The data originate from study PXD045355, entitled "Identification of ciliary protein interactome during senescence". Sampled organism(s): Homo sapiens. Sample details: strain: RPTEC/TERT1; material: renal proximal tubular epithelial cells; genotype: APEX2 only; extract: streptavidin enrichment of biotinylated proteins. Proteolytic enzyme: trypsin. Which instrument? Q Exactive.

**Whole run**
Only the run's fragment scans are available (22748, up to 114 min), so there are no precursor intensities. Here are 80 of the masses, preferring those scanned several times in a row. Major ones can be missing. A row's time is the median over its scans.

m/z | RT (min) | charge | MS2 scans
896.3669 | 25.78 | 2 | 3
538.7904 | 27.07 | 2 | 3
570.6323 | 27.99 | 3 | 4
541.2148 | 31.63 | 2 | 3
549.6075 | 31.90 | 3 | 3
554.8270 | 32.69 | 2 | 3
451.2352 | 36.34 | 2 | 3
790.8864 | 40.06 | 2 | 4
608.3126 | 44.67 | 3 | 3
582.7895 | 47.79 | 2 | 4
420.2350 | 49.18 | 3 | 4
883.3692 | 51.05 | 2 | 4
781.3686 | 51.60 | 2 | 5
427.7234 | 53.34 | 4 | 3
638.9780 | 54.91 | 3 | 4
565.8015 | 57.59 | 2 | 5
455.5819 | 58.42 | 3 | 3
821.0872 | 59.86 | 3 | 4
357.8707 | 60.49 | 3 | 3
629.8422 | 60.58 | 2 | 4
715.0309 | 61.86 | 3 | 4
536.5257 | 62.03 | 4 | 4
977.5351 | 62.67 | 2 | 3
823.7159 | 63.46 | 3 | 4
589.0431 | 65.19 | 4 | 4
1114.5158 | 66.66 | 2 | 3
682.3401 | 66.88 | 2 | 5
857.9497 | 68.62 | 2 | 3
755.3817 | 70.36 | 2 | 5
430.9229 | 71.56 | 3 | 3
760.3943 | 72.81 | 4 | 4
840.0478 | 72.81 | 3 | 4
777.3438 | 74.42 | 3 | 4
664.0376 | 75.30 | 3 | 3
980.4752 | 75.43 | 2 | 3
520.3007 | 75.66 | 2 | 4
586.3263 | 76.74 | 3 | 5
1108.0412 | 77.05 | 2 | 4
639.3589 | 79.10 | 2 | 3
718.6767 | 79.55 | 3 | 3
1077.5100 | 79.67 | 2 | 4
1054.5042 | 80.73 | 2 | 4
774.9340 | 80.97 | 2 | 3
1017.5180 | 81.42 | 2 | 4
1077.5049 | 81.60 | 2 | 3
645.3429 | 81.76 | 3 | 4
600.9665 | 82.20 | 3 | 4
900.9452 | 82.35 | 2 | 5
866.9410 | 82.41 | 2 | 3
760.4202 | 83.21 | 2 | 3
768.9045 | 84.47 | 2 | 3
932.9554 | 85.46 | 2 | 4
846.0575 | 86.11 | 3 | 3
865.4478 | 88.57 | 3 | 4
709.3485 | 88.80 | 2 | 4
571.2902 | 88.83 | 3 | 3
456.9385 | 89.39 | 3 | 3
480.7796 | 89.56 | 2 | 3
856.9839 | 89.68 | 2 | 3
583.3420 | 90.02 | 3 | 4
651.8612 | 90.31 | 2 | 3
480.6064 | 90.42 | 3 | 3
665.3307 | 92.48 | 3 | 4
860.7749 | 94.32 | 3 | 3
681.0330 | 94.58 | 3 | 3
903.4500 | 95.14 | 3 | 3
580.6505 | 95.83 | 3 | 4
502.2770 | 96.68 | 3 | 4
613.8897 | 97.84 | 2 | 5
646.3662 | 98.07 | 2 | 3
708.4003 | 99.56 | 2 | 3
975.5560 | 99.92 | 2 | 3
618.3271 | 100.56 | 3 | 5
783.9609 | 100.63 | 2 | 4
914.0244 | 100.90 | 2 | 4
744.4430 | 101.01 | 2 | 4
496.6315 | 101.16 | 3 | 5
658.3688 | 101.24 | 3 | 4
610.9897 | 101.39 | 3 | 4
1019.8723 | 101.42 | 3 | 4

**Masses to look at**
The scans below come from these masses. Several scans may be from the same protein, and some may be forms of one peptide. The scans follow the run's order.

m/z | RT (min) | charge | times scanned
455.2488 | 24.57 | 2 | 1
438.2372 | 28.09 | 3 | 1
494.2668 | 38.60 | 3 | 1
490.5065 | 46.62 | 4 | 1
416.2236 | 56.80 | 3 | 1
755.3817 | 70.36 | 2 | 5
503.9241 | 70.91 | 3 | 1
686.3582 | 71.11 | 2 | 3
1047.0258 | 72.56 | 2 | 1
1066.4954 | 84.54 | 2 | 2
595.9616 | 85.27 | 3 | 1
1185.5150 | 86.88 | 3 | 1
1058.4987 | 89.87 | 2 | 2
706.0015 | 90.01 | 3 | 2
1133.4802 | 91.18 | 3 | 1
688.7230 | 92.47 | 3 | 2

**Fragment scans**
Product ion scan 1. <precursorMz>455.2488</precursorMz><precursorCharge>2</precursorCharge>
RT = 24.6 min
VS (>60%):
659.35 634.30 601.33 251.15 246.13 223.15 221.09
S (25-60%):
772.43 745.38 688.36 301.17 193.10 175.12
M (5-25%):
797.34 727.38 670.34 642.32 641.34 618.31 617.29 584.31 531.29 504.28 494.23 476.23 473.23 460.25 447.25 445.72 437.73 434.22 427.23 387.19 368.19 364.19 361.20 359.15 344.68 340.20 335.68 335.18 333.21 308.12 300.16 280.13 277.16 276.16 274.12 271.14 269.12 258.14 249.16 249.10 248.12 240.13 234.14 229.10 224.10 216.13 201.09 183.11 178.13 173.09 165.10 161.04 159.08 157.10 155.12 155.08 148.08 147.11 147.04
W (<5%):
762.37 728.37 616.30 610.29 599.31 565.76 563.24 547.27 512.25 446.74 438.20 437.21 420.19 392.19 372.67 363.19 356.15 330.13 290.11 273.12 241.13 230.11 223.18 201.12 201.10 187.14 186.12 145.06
Plausible peptides:
  HLQAAVDR (prob. 0.99)
Assignments: {"175.12": "y1", "460.25": "y4", "531.29": "y5", "659.35": "y6", "772.43": "y7", "251.15": "b2", "368.19": "b7^2+", "273.12": "y2-NH3", "641.34": "y6-H2O", "642.32": "y6-NH3", "361.20": "b3-H2O", "223.15": "a2", "271.14": "QAA internal"}
Another precursor seems to contribute: YGSPGNVSK [z=2] - y1 147.11, b2 221.09, y2 234.14, b3 308.12, y3 333.21, y4 447.25, y5 504.28, y6 601.33, y7 688.36, y8 745.38

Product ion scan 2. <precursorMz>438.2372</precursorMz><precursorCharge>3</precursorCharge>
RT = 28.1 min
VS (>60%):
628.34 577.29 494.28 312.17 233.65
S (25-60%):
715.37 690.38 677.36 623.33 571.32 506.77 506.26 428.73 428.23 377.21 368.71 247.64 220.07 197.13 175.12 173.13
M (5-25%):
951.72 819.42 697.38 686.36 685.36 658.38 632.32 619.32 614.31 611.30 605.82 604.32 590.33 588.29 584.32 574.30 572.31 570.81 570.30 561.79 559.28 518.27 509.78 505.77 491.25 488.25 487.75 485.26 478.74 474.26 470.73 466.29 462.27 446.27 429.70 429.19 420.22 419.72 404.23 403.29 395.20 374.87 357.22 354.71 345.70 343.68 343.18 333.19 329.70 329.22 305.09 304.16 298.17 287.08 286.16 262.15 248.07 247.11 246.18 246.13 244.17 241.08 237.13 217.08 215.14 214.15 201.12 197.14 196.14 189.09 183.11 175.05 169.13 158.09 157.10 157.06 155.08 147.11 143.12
Plausible peptides:
  RLSHELAETTR (prob. 0.99)
Assignments: {"175.12": "y1", "377.21": "y3", "506.26": "y4", "577.29": "y5", "690.38": "y6", "819.42": "y7", "478.74": "y8^2+", "357.22": "b3", "494.28": "b4", "247.64": "b4^2+", "623.33": "b5", "312.17": "b5^2+", "368.71": "b6^2+", "404.23": "b7^2+", "158.09": "y1-NH3", "488.25": "y4-H2O", "559.28": "y5-H2O", "329.22": "a3", "466.29": "a4"}

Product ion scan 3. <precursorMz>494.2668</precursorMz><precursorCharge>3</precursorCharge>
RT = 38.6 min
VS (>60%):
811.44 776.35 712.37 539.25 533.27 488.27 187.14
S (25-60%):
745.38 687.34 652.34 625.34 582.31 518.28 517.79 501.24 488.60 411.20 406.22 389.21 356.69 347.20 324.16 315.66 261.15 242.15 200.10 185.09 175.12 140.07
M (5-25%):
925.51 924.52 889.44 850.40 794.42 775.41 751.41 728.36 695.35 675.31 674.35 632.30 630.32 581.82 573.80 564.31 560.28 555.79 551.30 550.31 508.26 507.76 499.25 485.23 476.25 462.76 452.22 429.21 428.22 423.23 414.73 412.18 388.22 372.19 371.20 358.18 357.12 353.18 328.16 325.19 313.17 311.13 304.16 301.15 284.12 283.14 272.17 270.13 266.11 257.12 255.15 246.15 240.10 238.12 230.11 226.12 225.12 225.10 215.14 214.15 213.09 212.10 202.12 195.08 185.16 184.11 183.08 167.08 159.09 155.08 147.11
Plausible peptides:
  QTAQQIVSHVQNK (prob. 0.99)
Assignments: {"147.11": "y1", "261.15": "y2", "389.21": "y3", "625.34": "y5", "313.17": "y5^2+", "712.37": "y6", "356.69": "y6^2+", "811.44": "y7", "406.22": "y7^2+", "924.52": "y8", "462.76": "y8^2+", "230.11": "b2", "301.15": "b3", "429.21": "b4", "371.20": "y3-H2O", "372.19": "y3-NH3", "695.35": "y6-NH3", "794.42": "y7-NH3", "517.79": "y9-H2O^2+", "518.28": "y9-NH3^2+", "581.82": "y10-H2O^2+", "582.31": "y10-NH3^2+", "212.10": "b2-H2O", "213.09": "b2-NH3", "283.14": "b3-H2O", "284.12": "b3-NH3", "411.20": "b4-H2O", "412.18": "b4-NH3", "539.25": "b5-H2O", "652.34": "b6-H2O", "751.41": "b7-H2O", "202.12": "a2", "200.10": "AQ internal", "214.15": "QI-CO internal", "225.10": "SH internal", "242.15": "QI internal", "257.12": "QQ internal", "324.16": "VSH internal", "328.16": "AQQ internal", "423.23": "VSHV internal", "452.22": "SHVQ internal"}

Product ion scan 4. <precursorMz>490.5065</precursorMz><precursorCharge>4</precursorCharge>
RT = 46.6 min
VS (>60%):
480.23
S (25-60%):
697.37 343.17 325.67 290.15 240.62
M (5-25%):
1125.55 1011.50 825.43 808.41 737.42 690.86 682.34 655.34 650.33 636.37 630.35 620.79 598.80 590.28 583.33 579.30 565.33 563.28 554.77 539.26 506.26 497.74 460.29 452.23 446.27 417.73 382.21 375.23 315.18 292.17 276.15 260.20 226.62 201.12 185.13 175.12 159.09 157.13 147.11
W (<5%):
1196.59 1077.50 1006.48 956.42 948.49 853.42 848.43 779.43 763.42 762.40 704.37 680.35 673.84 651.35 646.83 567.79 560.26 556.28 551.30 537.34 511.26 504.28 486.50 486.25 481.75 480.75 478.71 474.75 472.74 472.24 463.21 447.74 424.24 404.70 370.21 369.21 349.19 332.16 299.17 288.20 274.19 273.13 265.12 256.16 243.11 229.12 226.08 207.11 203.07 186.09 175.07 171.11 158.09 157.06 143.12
Plausible peptides:
  RGEHVALANWQNHASLR (prob. 0.99)
Assignments: {"175.12": "y1", "288.20": "y2", "375.23": "y3", "446.27": "y4", "583.33": "y5", "292.17": "y5^2+", "697.37": "y6", "349.19": "y6^2+", "825.43": "y7", "1011.50": "y8", "506.26": "y8^2+", "1125.55": "y9", "563.28": "y9^2+", "1196.59": "y10", "598.80": "y10^2+", "655.34": "y11^2+", "690.86": "y12^2+", "343.17": "b3", "480.23": "b4", "240.62": "b4^2+", "579.30": "b5", "290.15": "b5^2+", "650.33": "b6", "325.67": "b6^2+", "763.42": "b7", "382.21": "b7^2+", "417.73": "b8^2+", "948.49": "b9", "474.75": "b9^2+", "567.79": "b10^2+", "158.09": "y1-NH3", "808.41": "y7-NH3", "404.70": "y7-NH3^2+", "497.74": "y8-NH3^2+", "554.77": "y9-NH3^2+", "590.28": "y10-NH3^2+", "646.83": "y11-NH3^2+", "682.34": "y12-NH3^2+", "463.21": "b4-NH3", "315.18": "a3", "452.23": "a4", "551.30": "a5", "486.25": "prec-NH3^4+", "143.12": "VA-CO internal", "157.13": "AL-CO internal", "171.11": "VA internal", "185.13": "AL internal", "186.09": "AN internal", "201.12": "SL internal", "243.11": "QN internal", "256.16": "ALA internal", "299.17": "LAN internal", "370.21": "ALAN internal", "159.09": "imm. W"}

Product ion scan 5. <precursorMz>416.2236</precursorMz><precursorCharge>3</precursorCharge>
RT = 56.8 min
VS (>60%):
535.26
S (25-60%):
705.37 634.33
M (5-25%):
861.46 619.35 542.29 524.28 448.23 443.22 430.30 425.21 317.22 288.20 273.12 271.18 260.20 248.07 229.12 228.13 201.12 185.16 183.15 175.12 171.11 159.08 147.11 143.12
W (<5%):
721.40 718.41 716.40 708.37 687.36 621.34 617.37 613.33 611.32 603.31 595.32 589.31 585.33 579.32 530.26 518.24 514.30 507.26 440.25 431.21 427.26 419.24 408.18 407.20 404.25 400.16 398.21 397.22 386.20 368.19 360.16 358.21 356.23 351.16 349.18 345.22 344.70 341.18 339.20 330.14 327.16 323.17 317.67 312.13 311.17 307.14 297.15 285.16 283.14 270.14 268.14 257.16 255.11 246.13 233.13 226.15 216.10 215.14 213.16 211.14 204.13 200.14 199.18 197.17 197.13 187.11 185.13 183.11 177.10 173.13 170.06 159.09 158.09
Plausible peptides:
  SAGGIGVAVSC(+57.02)IR (prob. 0.99)
Assignments: {"175.12": "y1", "288.20": "y2", "448.23": "y3", "535.26": "y4", "268.14": "y4^2+", "634.33": "y5", "317.67": "y5^2+", "705.37": "y6", "861.46": "y8", "159.08": "b2", "216.10": "b3", "273.12": "b4", "386.20": "b5", "443.22": "b6", "542.29": "b7", "613.33": "b8", "158.09": "y1-NH3", "271.18": "y2-NH3", "431.21": "y3-NH3", "518.24": "y4-NH3", "687.36": "y6-H2O", "255.11": "b4-H2O", "368.19": "b5-H2O", "425.21": "b6-H2O", "524.28": "b7-H2O", "595.32": "b8-H2O", "358.21": "a5", "585.33": "a8", "143.12": "GI-CO internal", "171.11": "GI internal", "187.11": "VS internal", "228.13": "GGI internal", "248.07": "SC(+57.02) internal", "285.16": "GGIG internal"}

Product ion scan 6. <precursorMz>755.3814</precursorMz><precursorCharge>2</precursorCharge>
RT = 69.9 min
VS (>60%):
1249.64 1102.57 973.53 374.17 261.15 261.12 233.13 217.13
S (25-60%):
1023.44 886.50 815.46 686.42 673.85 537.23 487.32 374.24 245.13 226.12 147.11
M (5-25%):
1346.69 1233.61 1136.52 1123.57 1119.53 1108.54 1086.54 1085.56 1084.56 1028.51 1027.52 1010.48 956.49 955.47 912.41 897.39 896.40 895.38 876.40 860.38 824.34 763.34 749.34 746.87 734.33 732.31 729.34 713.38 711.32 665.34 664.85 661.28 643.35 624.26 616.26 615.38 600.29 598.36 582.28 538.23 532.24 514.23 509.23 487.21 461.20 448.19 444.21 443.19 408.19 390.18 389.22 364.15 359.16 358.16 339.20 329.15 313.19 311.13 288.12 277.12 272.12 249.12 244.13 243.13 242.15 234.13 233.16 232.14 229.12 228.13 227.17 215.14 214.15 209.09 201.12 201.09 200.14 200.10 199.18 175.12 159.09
Plausible peptides:
  YPFESAEAQLLNK (prob. 0.99)
Assignments: {"147.11": "y1", "261.15": "y2", "374.24": "y3", "487.32": "y4", "615.38": "y5", "686.42": "y6", "815.46": "y7", "886.50": "y8", "973.53": "y9", "1102.57": "y10", "1249.64": "y11", "1346.69": "y12", "673.85": "y12^2+", "261.12": "b2", "408.19": "b3", "537.23": "b4", "624.26": "b5", "824.34": "b7", "895.38": "b8", "1023.44": "b9", "1136.52": "b10", "244.13": "y2-NH3", "598.36": "y5-NH3", "1084.56": "y10-H2O", "664.85": "y12-H2O^2+", "665.34": "y12-NH3^2+", "390.18": "b3-H2O", "233.13": "a2", "509.23": "a4", "746.87": "prec-NH3^2+", "199.18": "LL-CO internal", "200.10": "AQ internal", "200.14": "LN-CO internal", "201.09": "AE internal", "214.15": "QL-CO internal", "217.13": "PF-CO internal", "227.17": "LL internal", "228.13": "LN internal", "242.15": "QL internal", "245.13": "PF internal", "249.12": "FE-CO internal", "272.12": "AEA internal", "277.12": "FE internal", "288.12": "ESA internal", "311.13": "EAQ-H2O internal", "313.19": "AQL internal", "329.15": "EAQ internal", "359.16": "SAEA internal", "364.15": "FES internal", "374.17": "PFE internal", "461.20": "PFES internal", "532.24": "PFESA internal", "661.28": "PFESAE internal", "1085.56": "y10-H2O M+1"}

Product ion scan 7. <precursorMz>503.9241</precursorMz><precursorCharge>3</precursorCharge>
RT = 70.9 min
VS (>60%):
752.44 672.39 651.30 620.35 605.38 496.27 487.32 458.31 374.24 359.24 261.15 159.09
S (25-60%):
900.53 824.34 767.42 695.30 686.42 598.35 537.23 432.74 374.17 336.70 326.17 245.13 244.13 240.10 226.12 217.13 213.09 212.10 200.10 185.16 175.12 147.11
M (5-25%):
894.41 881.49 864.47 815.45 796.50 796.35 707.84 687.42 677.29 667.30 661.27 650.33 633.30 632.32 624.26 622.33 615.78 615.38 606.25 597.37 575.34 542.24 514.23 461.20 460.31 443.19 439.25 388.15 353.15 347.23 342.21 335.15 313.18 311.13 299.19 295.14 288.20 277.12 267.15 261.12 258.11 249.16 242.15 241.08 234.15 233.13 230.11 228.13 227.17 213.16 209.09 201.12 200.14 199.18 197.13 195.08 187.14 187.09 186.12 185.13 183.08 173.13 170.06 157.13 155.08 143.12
Same neutral mass as scan 6, at another charge. Recurring here: that scan's b7, y1, y2, y3, y4, y5, y6 and y7.
Plausible peptides:
  YPFESAEAQLLNK (prob. 0.99)
Assignments: {"147.11": "y1", "261.15": "y2", "374.24": "y3", "487.32": "y4", "615.38": "y5", "686.42": "y6", "815.45": "y7", "261.12": "b2", "537.23": "b4", "624.26": "b5", "695.30": "b6", "824.34": "b7", "244.13": "y2-NH3", "598.35": "y5-NH3", "606.25": "b5-H2O", "677.29": "b6-H2O", "233.13": "a2", "667.30": "a6", "796.35": "a7", "313.18": "AQL internal", "374.17": "PFE internal", "461.20": "PFES internal"}

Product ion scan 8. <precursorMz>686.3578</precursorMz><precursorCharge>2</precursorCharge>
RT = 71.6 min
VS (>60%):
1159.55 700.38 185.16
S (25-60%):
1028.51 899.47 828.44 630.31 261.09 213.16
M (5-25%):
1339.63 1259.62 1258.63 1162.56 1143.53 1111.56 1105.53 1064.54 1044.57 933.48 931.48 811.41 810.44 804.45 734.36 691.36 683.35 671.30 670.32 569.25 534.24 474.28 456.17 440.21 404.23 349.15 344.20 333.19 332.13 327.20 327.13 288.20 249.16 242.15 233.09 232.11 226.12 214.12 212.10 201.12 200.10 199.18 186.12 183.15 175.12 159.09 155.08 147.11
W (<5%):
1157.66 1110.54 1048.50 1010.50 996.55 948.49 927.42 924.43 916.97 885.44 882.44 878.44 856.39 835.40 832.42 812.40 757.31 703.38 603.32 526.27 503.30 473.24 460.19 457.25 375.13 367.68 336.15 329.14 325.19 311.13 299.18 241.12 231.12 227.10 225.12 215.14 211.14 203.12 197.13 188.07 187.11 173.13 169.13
Plausible peptides:
  LVMEAQPEWLR (prob. 0.99)
Assignments: {"175.12": "y1", "288.20": "y2", "474.28": "y3", "603.32": "y4", "700.38": "y5", "828.44": "y6", "899.47": "y7", "1028.51": "y8", "1159.55": "y9", "1258.63": "y10", "213.16": "b2", "344.20": "b3", "473.24": "b4", "457.25": "y3-NH3", "683.35": "y5-NH3", "811.41": "y6-NH3", "882.44": "y7-NH3", "1010.50": "y8-H2O", "526.27": "b5-H2O", "185.16": "a2", "200.10": "AQ internal", "203.12": "VM-CO internal", "226.12": "QP internal", "227.10": "PE internal", "231.12": "VM internal", "233.09": "ME-CO internal", "261.09": "ME internal", "311.13": "EAQ-H2O internal", "329.14": "EAQ internal", "332.13": "MEA internal", "460.19": "MEAQ internal", "159.09": "imm. W"}
Another precursor seems to contribute: LPGGNEIGMVAWK [z=2] - y1 147.11, b2 211.14, b4 325.19, y2 333.19, y3 404.23, y6 691.36, y8 933.48

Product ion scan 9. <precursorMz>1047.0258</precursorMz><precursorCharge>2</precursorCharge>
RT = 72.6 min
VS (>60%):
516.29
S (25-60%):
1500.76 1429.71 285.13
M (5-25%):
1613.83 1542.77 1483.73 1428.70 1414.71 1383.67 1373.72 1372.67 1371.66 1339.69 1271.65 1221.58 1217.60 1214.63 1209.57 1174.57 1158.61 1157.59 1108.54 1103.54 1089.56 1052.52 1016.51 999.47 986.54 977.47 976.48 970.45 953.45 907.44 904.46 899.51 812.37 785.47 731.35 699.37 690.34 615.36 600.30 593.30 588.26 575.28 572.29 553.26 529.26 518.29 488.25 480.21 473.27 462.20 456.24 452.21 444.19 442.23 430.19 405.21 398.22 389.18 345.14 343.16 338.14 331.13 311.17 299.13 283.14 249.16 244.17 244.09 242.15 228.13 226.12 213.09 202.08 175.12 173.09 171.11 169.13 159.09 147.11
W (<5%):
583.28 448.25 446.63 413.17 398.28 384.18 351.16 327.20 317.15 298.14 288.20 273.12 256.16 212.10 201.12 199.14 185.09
Plausible peptides:
  ATGSYIAGTNGNSNGLVPMLR (prob. 0.99)
Assignments: {"175.12": "y1", "288.20": "y2", "516.29": "y4", "615.36": "y5", "785.47": "y7", "899.51": "y8", "986.54": "y9", "1157.59": "y11", "1271.65": "y12", "1372.67": "y13", "1429.71": "y14", "1500.76": "y15", "1613.83": "y16", "173.09": "b2", "317.15": "b4", "480.21": "b5", "593.30": "b6", "1483.73": "y15-NH3", "212.10": "b3-H2O", "299.13": "b4-H2O", "462.20": "b5-H2O", "575.28": "b6-H2O", "452.21": "a5", "171.11": "GL internal", "202.08": "NS internal", "242.15": "IAG internal", "405.21": "YIAG internal"}

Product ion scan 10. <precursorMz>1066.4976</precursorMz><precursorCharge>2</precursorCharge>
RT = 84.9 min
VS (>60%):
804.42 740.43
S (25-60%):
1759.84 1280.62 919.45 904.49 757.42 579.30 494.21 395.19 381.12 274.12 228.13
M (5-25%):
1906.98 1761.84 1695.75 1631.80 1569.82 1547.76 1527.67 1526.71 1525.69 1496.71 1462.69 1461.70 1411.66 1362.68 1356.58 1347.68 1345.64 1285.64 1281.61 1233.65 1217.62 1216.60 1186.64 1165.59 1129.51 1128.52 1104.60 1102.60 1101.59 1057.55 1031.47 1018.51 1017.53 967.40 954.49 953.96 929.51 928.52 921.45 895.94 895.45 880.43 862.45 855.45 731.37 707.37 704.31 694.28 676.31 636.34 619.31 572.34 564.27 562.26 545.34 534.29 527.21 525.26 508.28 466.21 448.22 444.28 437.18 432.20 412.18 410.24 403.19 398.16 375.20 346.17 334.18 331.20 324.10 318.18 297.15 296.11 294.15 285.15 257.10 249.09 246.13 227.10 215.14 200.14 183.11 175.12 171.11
Plausible peptides:
  LC(+57.02)YGLNMDFVDPAQITM(+15.99)K (prob. 0.99)
Assignments: {"294.15": "y2", "395.19": "y3", "508.28": "y4", "636.34": "y5", "707.37": "y6", "804.42": "y7", "919.45": "y8", "1018.51": "y9", "1165.59": "y10", "1280.62": "y11", "1411.66": "y12", "1525.69": "y13", "274.12": "b2", "437.18": "b3", "494.21": "b4", "967.40": "b8", "331.20": "y3-CH4SO", "444.28": "y4-CH4SO", "572.34": "y5-CH4SO", "619.31": "y5-NH3", "740.43": "y7-CH4SO", "855.45": "y8-CH4SO", "1101.59": "y10-CH4SO", "1461.70": "y13-CH4SO", "1631.80": "y15-CH4SO", "704.31": "b6-NH3", "246.13": "a2", "466.21": "a4", "285.15": "GLN internal", "297.15": "PAQ internal", "334.18": "YGL internal", "381.12": "C(+57.02)YG internal", "410.24": "PAQI internal", "412.18": "DPAQ internal", "448.22": "YGLN internal", "1102.60": "y10-CH4SO M+1", "1462.69": "y13-CH4SO M+1"}

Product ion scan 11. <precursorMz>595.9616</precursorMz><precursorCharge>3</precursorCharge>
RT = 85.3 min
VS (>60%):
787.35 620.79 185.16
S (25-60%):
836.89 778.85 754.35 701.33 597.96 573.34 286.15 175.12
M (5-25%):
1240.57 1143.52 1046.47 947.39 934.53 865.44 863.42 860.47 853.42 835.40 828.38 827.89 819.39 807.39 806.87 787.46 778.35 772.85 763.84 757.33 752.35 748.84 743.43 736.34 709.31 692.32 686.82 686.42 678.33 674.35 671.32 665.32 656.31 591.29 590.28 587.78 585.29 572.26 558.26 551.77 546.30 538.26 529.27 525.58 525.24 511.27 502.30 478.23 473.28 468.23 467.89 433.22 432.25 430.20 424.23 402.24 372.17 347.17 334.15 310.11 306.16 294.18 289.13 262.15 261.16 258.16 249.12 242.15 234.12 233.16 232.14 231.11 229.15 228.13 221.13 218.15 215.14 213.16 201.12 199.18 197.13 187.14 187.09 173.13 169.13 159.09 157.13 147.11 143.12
Plausible peptides:
  VWFLPPVC(+57.02)MAHC(+57.02)IR (prob. 0.99)
Assignments: {"175.12": "y1", "585.29": "y4", "947.39": "y7", "1046.47": "y8", "1143.52": "y9", "572.26": "y9^2+", "1240.57": "y10", "620.79": "y10^2+", "286.15": "b2", "433.22": "b3", "258.16": "a2", "590.28": "prec-NH3^3+", "294.18": "PPV internal", "159.09": "imm. W"}
Another precursor seems to contribute: HPQLDYVFTLAQNLK [z=3] - y1 147.11, b5 591.29, b6 754.35, y7 787.46, b7 853.42, y8 934.53

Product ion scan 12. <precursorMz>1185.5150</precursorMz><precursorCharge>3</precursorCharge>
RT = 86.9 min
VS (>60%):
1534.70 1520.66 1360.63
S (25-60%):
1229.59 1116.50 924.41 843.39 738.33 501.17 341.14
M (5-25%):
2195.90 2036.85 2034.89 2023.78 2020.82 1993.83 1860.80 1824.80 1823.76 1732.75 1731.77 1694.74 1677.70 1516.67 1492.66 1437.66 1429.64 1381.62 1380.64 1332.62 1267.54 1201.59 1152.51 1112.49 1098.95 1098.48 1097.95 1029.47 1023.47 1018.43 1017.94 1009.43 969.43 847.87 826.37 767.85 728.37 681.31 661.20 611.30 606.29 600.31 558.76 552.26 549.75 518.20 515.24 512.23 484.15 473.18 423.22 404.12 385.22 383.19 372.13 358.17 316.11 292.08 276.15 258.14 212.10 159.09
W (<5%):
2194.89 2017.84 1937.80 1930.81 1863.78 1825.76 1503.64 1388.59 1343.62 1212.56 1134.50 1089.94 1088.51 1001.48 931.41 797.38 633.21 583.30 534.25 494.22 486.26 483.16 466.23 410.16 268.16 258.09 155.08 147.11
Plausible peptides:
  RVETNQDWSLMC(+57.02)PNEC(+57.02)PGLDEVWGEEFEK (prob. 0.99)
Assignments: {"147.11": "y1", "276.15": "y2", "423.22": "y3", "552.26": "y4", "681.31": "y5", "738.33": "y6", "924.41": "y7", "1023.47": "y8", "1152.51": "y9", "1267.54": "y10", "1380.64": "y11", "1437.66": "y12", "1534.70": "y13", "767.85": "y13^2+", "1694.74": "y14", "847.87": "y14^2+", "1823.76": "y15", "1937.80": "y16", "2034.89": "y17", "1017.94": "y17^2+", "2194.89": "y18", "1097.95": "y18^2+", "385.22": "b3", "486.26": "b4", "600.31": "b5", "728.37": "b6", "843.39": "b7", "1029.47": "b8", "515.24": "b8^2+", "1116.50": "b9", "558.76": "b9^2+", "1229.59": "b10", "1360.63": "b11", "1520.66": "b12", "1731.77": "b14", "1860.80": "b15", "2020.82": "b16", "258.14": "y2-H2O", "534.25": "y4-H2O", "1134.50": "y9-H2O", "1677.70": "y14-NH3", "2017.84": "y17-NH3", "1009.43": "y17-NH3^2+", "826.37": "b7-NH3", "1098.48": "b9-H2O", "549.75": "b9-H2O^2+", "1212.56": "b10-NH3", "606.29": "b10-H2O^2+", "1343.62": "b11-NH3", "1503.64": "b12-NH3", "1088.51": "a9", "1201.59": "a10", "1492.66": "a12", "155.08": "PG internal", "212.10": "PN internal", "258.09": "C(+57.02)P internal", "268.16": "PGL internal", "292.08": "MC(+57.02) internal", "316.11": "GEE internal", "341.14": "PNE internal", "372.13": "C(+57.02)PN internal", "383.19": "PGLD internal", "404.12": "NEC(+57.02) internal", "501.17": "C(+57.02)PNE internal", "512.23": "PGLDE internal", "611.30": "PGLDEV internal", "159.09": "imm. W", "1018.43": "y17^2+ M+1", "2195.90": "y18 M+1"}

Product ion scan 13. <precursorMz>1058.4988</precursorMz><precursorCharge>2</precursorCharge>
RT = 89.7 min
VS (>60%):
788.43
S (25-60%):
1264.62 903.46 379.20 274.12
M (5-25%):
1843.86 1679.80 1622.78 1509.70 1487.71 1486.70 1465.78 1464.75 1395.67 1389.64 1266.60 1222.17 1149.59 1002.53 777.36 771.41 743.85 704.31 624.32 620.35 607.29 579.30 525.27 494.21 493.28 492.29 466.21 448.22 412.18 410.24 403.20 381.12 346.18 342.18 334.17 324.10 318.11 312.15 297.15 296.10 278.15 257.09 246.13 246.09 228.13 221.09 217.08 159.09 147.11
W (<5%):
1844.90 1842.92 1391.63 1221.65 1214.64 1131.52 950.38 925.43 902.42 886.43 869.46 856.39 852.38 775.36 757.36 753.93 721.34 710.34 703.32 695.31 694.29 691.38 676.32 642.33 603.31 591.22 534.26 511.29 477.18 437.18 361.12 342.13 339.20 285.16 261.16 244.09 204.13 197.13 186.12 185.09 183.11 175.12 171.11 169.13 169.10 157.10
Against scan 10, the neutral mass is about 16.00 Da lighter. Recurring here: that scan's b2, b3 and b4. Shifted by that mass: scan 10's y2 to 278.15, y3 to 379.20, y4 to 492.29, y5 to 620.35, y6 to 691.38.
Plausible peptides:
  LC(+57.02)YGLNMDFVDPAQITMK (prob. 0.99)
Assignments: {"147.11": "y1", "278.15": "y2", "379.20": "y3", "492.29": "y4", "620.35": "y5", "691.38": "y6", "788.43": "y7", "903.46": "y8", "1002.53": "y9", "1149.59": "y10", "1264.62": "y11", "1395.67": "y12", "1509.70": "y13", "1622.78": "y14", "1679.80": "y15", "274.12": "b2", "437.18": "b3", "494.21": "b4", "607.29": "b5", "721.34": "b6", "852.38": "b7", "603.31": "y5-NH3", "771.41": "y7-NH3", "886.43": "y8-NH3", "703.32": "b6-H2O", "704.31": "b6-NH3", "950.38": "b8-NH3", "246.13": "a2", "466.21": "a4", "579.30": "a5", "169.10": "PA internal", "171.11": "GL internal", "221.09": "YG internal", "228.13": "LN internal", "246.09": "NM internal", "285.16": "GLN internal", "296.10": "C(+57.02)Y-CO internal", "297.15": "PAQ internal", "312.15": "VDP internal", "324.10": "C(+57.02)Y internal", "334.17": "YGL internal", "361.12": "NMD internal", "381.12": "C(+57.02)YG internal", "410.24": "PAQI internal", "412.18": "DPAQ internal", "448.22": "YGLN internal", "511.29": "PAQIT internal", "642.33": "PAQITM internal"}

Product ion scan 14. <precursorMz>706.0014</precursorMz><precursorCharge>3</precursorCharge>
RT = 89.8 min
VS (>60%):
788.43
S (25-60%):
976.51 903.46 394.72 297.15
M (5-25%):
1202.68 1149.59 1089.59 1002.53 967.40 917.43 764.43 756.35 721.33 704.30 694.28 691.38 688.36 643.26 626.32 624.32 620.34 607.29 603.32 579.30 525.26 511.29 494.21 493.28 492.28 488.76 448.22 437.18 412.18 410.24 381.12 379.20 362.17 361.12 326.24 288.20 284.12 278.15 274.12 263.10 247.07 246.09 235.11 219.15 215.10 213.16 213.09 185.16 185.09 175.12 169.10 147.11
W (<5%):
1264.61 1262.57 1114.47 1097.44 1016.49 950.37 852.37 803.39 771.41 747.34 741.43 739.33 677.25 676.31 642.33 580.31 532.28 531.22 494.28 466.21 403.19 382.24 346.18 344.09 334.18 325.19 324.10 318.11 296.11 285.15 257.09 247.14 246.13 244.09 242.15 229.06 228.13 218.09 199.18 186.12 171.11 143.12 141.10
The same neutral mass as scan 13, in a different charge state and at about the same time. Shared peaks include scan 13's y4, y5, y6, y7, y8, y9, y10 and y11.
Plausible peptides:
  LC(+57.02)YGLNMDFVDPAQITMK (prob. 0.99)
Assignments: {"147.11": "y1", "278.15": "y2", "379.20": "y3", "492.28": "y4", "620.34": "y5", "691.38": "y6", "788.43": "y7", "394.72": "y7^2+", "903.46": "y8", "1002.53": "y9", "1149.59": "y10", "1264.61": "y11", "274.12": "b2", "437.18": "b3", "494.21": "b4", "607.29": "b5", "721.33": "b6", "852.37": "b7", "967.40": "b8", "1114.47": "b9", "362.17": "y3-NH3", "603.32": "y5-NH3", "771.41": "y7-NH3", "803.39": "y14-NH3^2+", "704.30": "b6-NH3", "950.37": "b8-NH3", "1097.44": "b9-NH3", "246.13": "a2", "466.21": "a4", "579.30": "a5", "141.10": "PA-CO internal", "143.12": "GL-CO internal", "169.10": "PA internal", "171.11": "GL internal", "185.09": "DP-CO internal", "213.09": "DP internal", "215.10": "VD internal", "218.09": "NM-CO internal", "219.15": "FV-CO internal", "228.13": "LN internal", "235.11": "DF-CO internal", "242.15": "QI internal", "246.09": "NM internal", "247.07": "MD internal", "247.14": "FV internal", "263.10": "DF internal", "284.12": "DPA internal", "285.15": "GLN internal", "297.15": "PAQ internal", "334.18": "YGL internal", "346.18": "ITM internal", "361.12": "NMD internal", "381.12": "C(+57.02)YG internal", "410.24": "PAQI internal", "412.18": "DPAQ internal", "448.22": "YGLN internal"}

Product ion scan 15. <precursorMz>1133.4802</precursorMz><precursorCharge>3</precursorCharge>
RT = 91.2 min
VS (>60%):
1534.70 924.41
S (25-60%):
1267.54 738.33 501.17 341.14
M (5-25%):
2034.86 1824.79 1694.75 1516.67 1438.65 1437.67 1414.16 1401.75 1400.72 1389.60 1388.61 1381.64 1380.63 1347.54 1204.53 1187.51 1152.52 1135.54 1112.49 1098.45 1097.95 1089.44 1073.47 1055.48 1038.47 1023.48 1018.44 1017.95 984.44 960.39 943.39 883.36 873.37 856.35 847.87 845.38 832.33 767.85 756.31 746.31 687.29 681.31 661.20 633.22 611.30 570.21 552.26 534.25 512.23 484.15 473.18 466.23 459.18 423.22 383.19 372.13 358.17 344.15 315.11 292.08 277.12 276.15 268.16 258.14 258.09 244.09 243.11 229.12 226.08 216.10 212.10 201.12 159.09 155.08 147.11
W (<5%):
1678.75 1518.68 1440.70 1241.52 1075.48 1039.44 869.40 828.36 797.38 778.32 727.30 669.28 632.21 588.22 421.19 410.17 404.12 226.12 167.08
Against scan 12, this peptide measures about 156.10 Da lighter. Shared peaks include scan 12's y10, y11, y13, y13^2+, y14, y14^2+, y17 and y18^2+. Shifted by that mass: scan 12's b3 to 229.12 (b2 here), b7 to 687.29 (b6 here), b8 to 873.37 (b7 here), b9 to 960.39 (b8 here), b10 to 1073.47 (b9 here).
Plausible peptides:
  VETNQDWSLMC(+57.02)PNEC(+57.02)PGLDEVWGEEFEK (prob. 0.99)
Assignments: {"147.11": "y1", "276.15": "y2", "423.22": "y3", "552.26": "y4", "681.31": "y5", "738.33": "y6", "924.41": "y7", "1023.48": "y8", "512.23": "y8^2+", "1152.52": "y9", "1267.54": "y10", "1380.63": "y11", "1534.70": "y13", "767.85": "y13^2+", "1694.75": "y14", "847.87": "y14^2+", "2034.86": "y17", "1097.95": "y18^2+", "229.12": "b2", "687.29": "b6", "873.37": "b7", "960.39": "b8", "1073.47": "b9", "1204.53": "b10", "258.14": "y2-H2O", "534.25": "y4-H2O", "1516.67": "y13-H2O", "1089.44": "y18-NH3^2+", "669.28": "b6-H2O", "856.35": "b7-NH3", "1055.48": "b9-H2O", "1187.51": "b10-NH3", "1347.54": "b11-NH3", "201.12": "a2", "845.38": "a7", "155.08": "PG internal", "212.10": "PN internal", "216.10": "TN internal", "243.11": "NQ internal", "244.09": "QD internal", "258.09": "C(+57.02)P internal", "268.16": "PGL internal", "277.12": "EF internal", "292.08": "MC(+57.02) internal", "315.11": "C(+57.02)PG internal", "341.14": "PNE internal", "372.13": "C(+57.02)PN internal", "383.19": "PGLD internal", "404.12": "NEC(+57.02) internal", "459.18": "TNQD internal", "501.17": "C(+57.02)PNE internal", "611.30": "PGLDEV internal", "159.09": "imm. W", "1098.45": "y18^2+ M+1", "1381.64": "y11 M+1"}

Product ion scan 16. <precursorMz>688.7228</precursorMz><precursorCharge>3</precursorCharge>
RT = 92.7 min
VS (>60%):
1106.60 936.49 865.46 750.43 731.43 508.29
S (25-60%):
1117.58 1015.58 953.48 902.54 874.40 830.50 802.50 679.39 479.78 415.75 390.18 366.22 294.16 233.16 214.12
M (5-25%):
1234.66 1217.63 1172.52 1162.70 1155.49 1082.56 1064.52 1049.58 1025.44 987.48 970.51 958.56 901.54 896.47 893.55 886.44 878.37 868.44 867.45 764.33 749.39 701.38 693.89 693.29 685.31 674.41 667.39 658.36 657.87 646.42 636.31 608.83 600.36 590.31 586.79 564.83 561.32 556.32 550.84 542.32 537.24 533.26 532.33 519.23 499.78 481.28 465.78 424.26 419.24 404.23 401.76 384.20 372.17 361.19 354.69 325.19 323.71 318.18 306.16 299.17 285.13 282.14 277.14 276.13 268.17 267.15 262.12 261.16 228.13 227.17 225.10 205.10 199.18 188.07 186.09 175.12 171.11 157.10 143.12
Plausible peptides:
  HRPIGIGVQGLADAFILMR (prob. 0.99)
Assignments: {"175.12": "y1", "306.16": "y2", "419.24": "y3", "679.39": "y5", "750.43": "y6", "865.46": "y7", "936.49": "y8", "1049.58": "y9", "1106.60": "y10", "1234.66": "y11", "294.16": "b2", "561.32": "b5", "674.41": "b6", "731.43": "b7", "366.22": "b7^2+", "830.50": "b8", "415.75": "b8^2+", "958.56": "b9", "479.78": "b9^2+", "1015.58": "b10", "508.29": "b10^2+", "564.83": "b11^2+", "657.87": "b13^2+", "1217.63": "y11-NH3", "608.83": "y11-H2O^2+", "658.36": "y12-H2O^2+", "277.14": "b2-NH3", "499.78": "b10-NH3^2+", "556.32": "b11-NH3^2+", "646.42": "a6", "802.50": "a8", "143.12": "IG-CO internal", "157.10": "GV internal", "171.11": "IG internal", "186.09": "QG internal", "199.18": "IL-CO internal", "227.17": "IL internal", "228.13": "VQ internal", "233.16": "FI-CO internal", "261.16": "FI internal", "268.17": "PIG internal", "299.17": "QGL internal", "424.26": "RPIG internal"}

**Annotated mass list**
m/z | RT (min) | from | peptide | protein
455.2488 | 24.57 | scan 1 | HLQAAVDR | BICD2
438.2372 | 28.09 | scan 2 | RLSHELAETTR | BICD2
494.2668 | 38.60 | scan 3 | QTAQQIVSHVQNK | FAM120A
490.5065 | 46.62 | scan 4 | RGEHVALANWQNHASLR | EIF2B4
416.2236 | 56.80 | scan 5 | SAGGIGVAVSC(+57.02)IR | RRM1
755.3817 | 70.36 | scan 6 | YPFESAEAQLLNK | RRM1
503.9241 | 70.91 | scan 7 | YPFESAEAQLLNK | RRM1
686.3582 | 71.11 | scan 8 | LVMEAQPEWLR | BICD2
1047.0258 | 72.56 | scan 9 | ATGSYIAGTNGNSNGLVPMLR | RRM1
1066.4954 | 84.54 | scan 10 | LC(+57.02)YGLNMDFVDPAQITM(+15.99)K | RRM1
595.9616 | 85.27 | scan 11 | VWFLPPVC(+57.02)MAHC(+57.02)IR | FAM120A
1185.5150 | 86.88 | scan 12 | RVETNQDWSLMC(+57.02)PNEC(+57.02)PGLDEVWGEEFEK | RRM1
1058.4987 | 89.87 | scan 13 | LC(+57.02)YGLNMDFVDPAQITMK | RRM1
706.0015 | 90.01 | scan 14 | LC(+57.02)YGLNMDFVDPAQITMK | RRM1
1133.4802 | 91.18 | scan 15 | VETNQDWSLMC(+57.02)PNEC(+57.02)PGLDEVWGEEFEK | RRM1
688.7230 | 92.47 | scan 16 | HRPIGIGVQGLADAFILMR | RRM1

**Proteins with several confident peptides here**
- Scans 1, 2 and 8: 3 peptides of Protein bicaudal D homolog 2 (BICD2, Q8TD16). These scans cover residues 13-23, 28-38 and 640-647 of its 824 residues.
- Scans 3 and 11: 2 peptides of Constitutive coactivator of PPAR-gamma-like protein 1 (FAM120A, Q9NZB2). These scans cover residues 117-129 and 136-149 of its 1118 residues.
- Scans 5, 6, 7, 9, 10, 12, 13, 14, 15 and 16: 7 peptides of Ribonucleoside-diphosphate reductase large subunit (RRM1, P23921). These scans cover residues 25-42, 244-277, 341-369 and 498-529 of its 792 residues.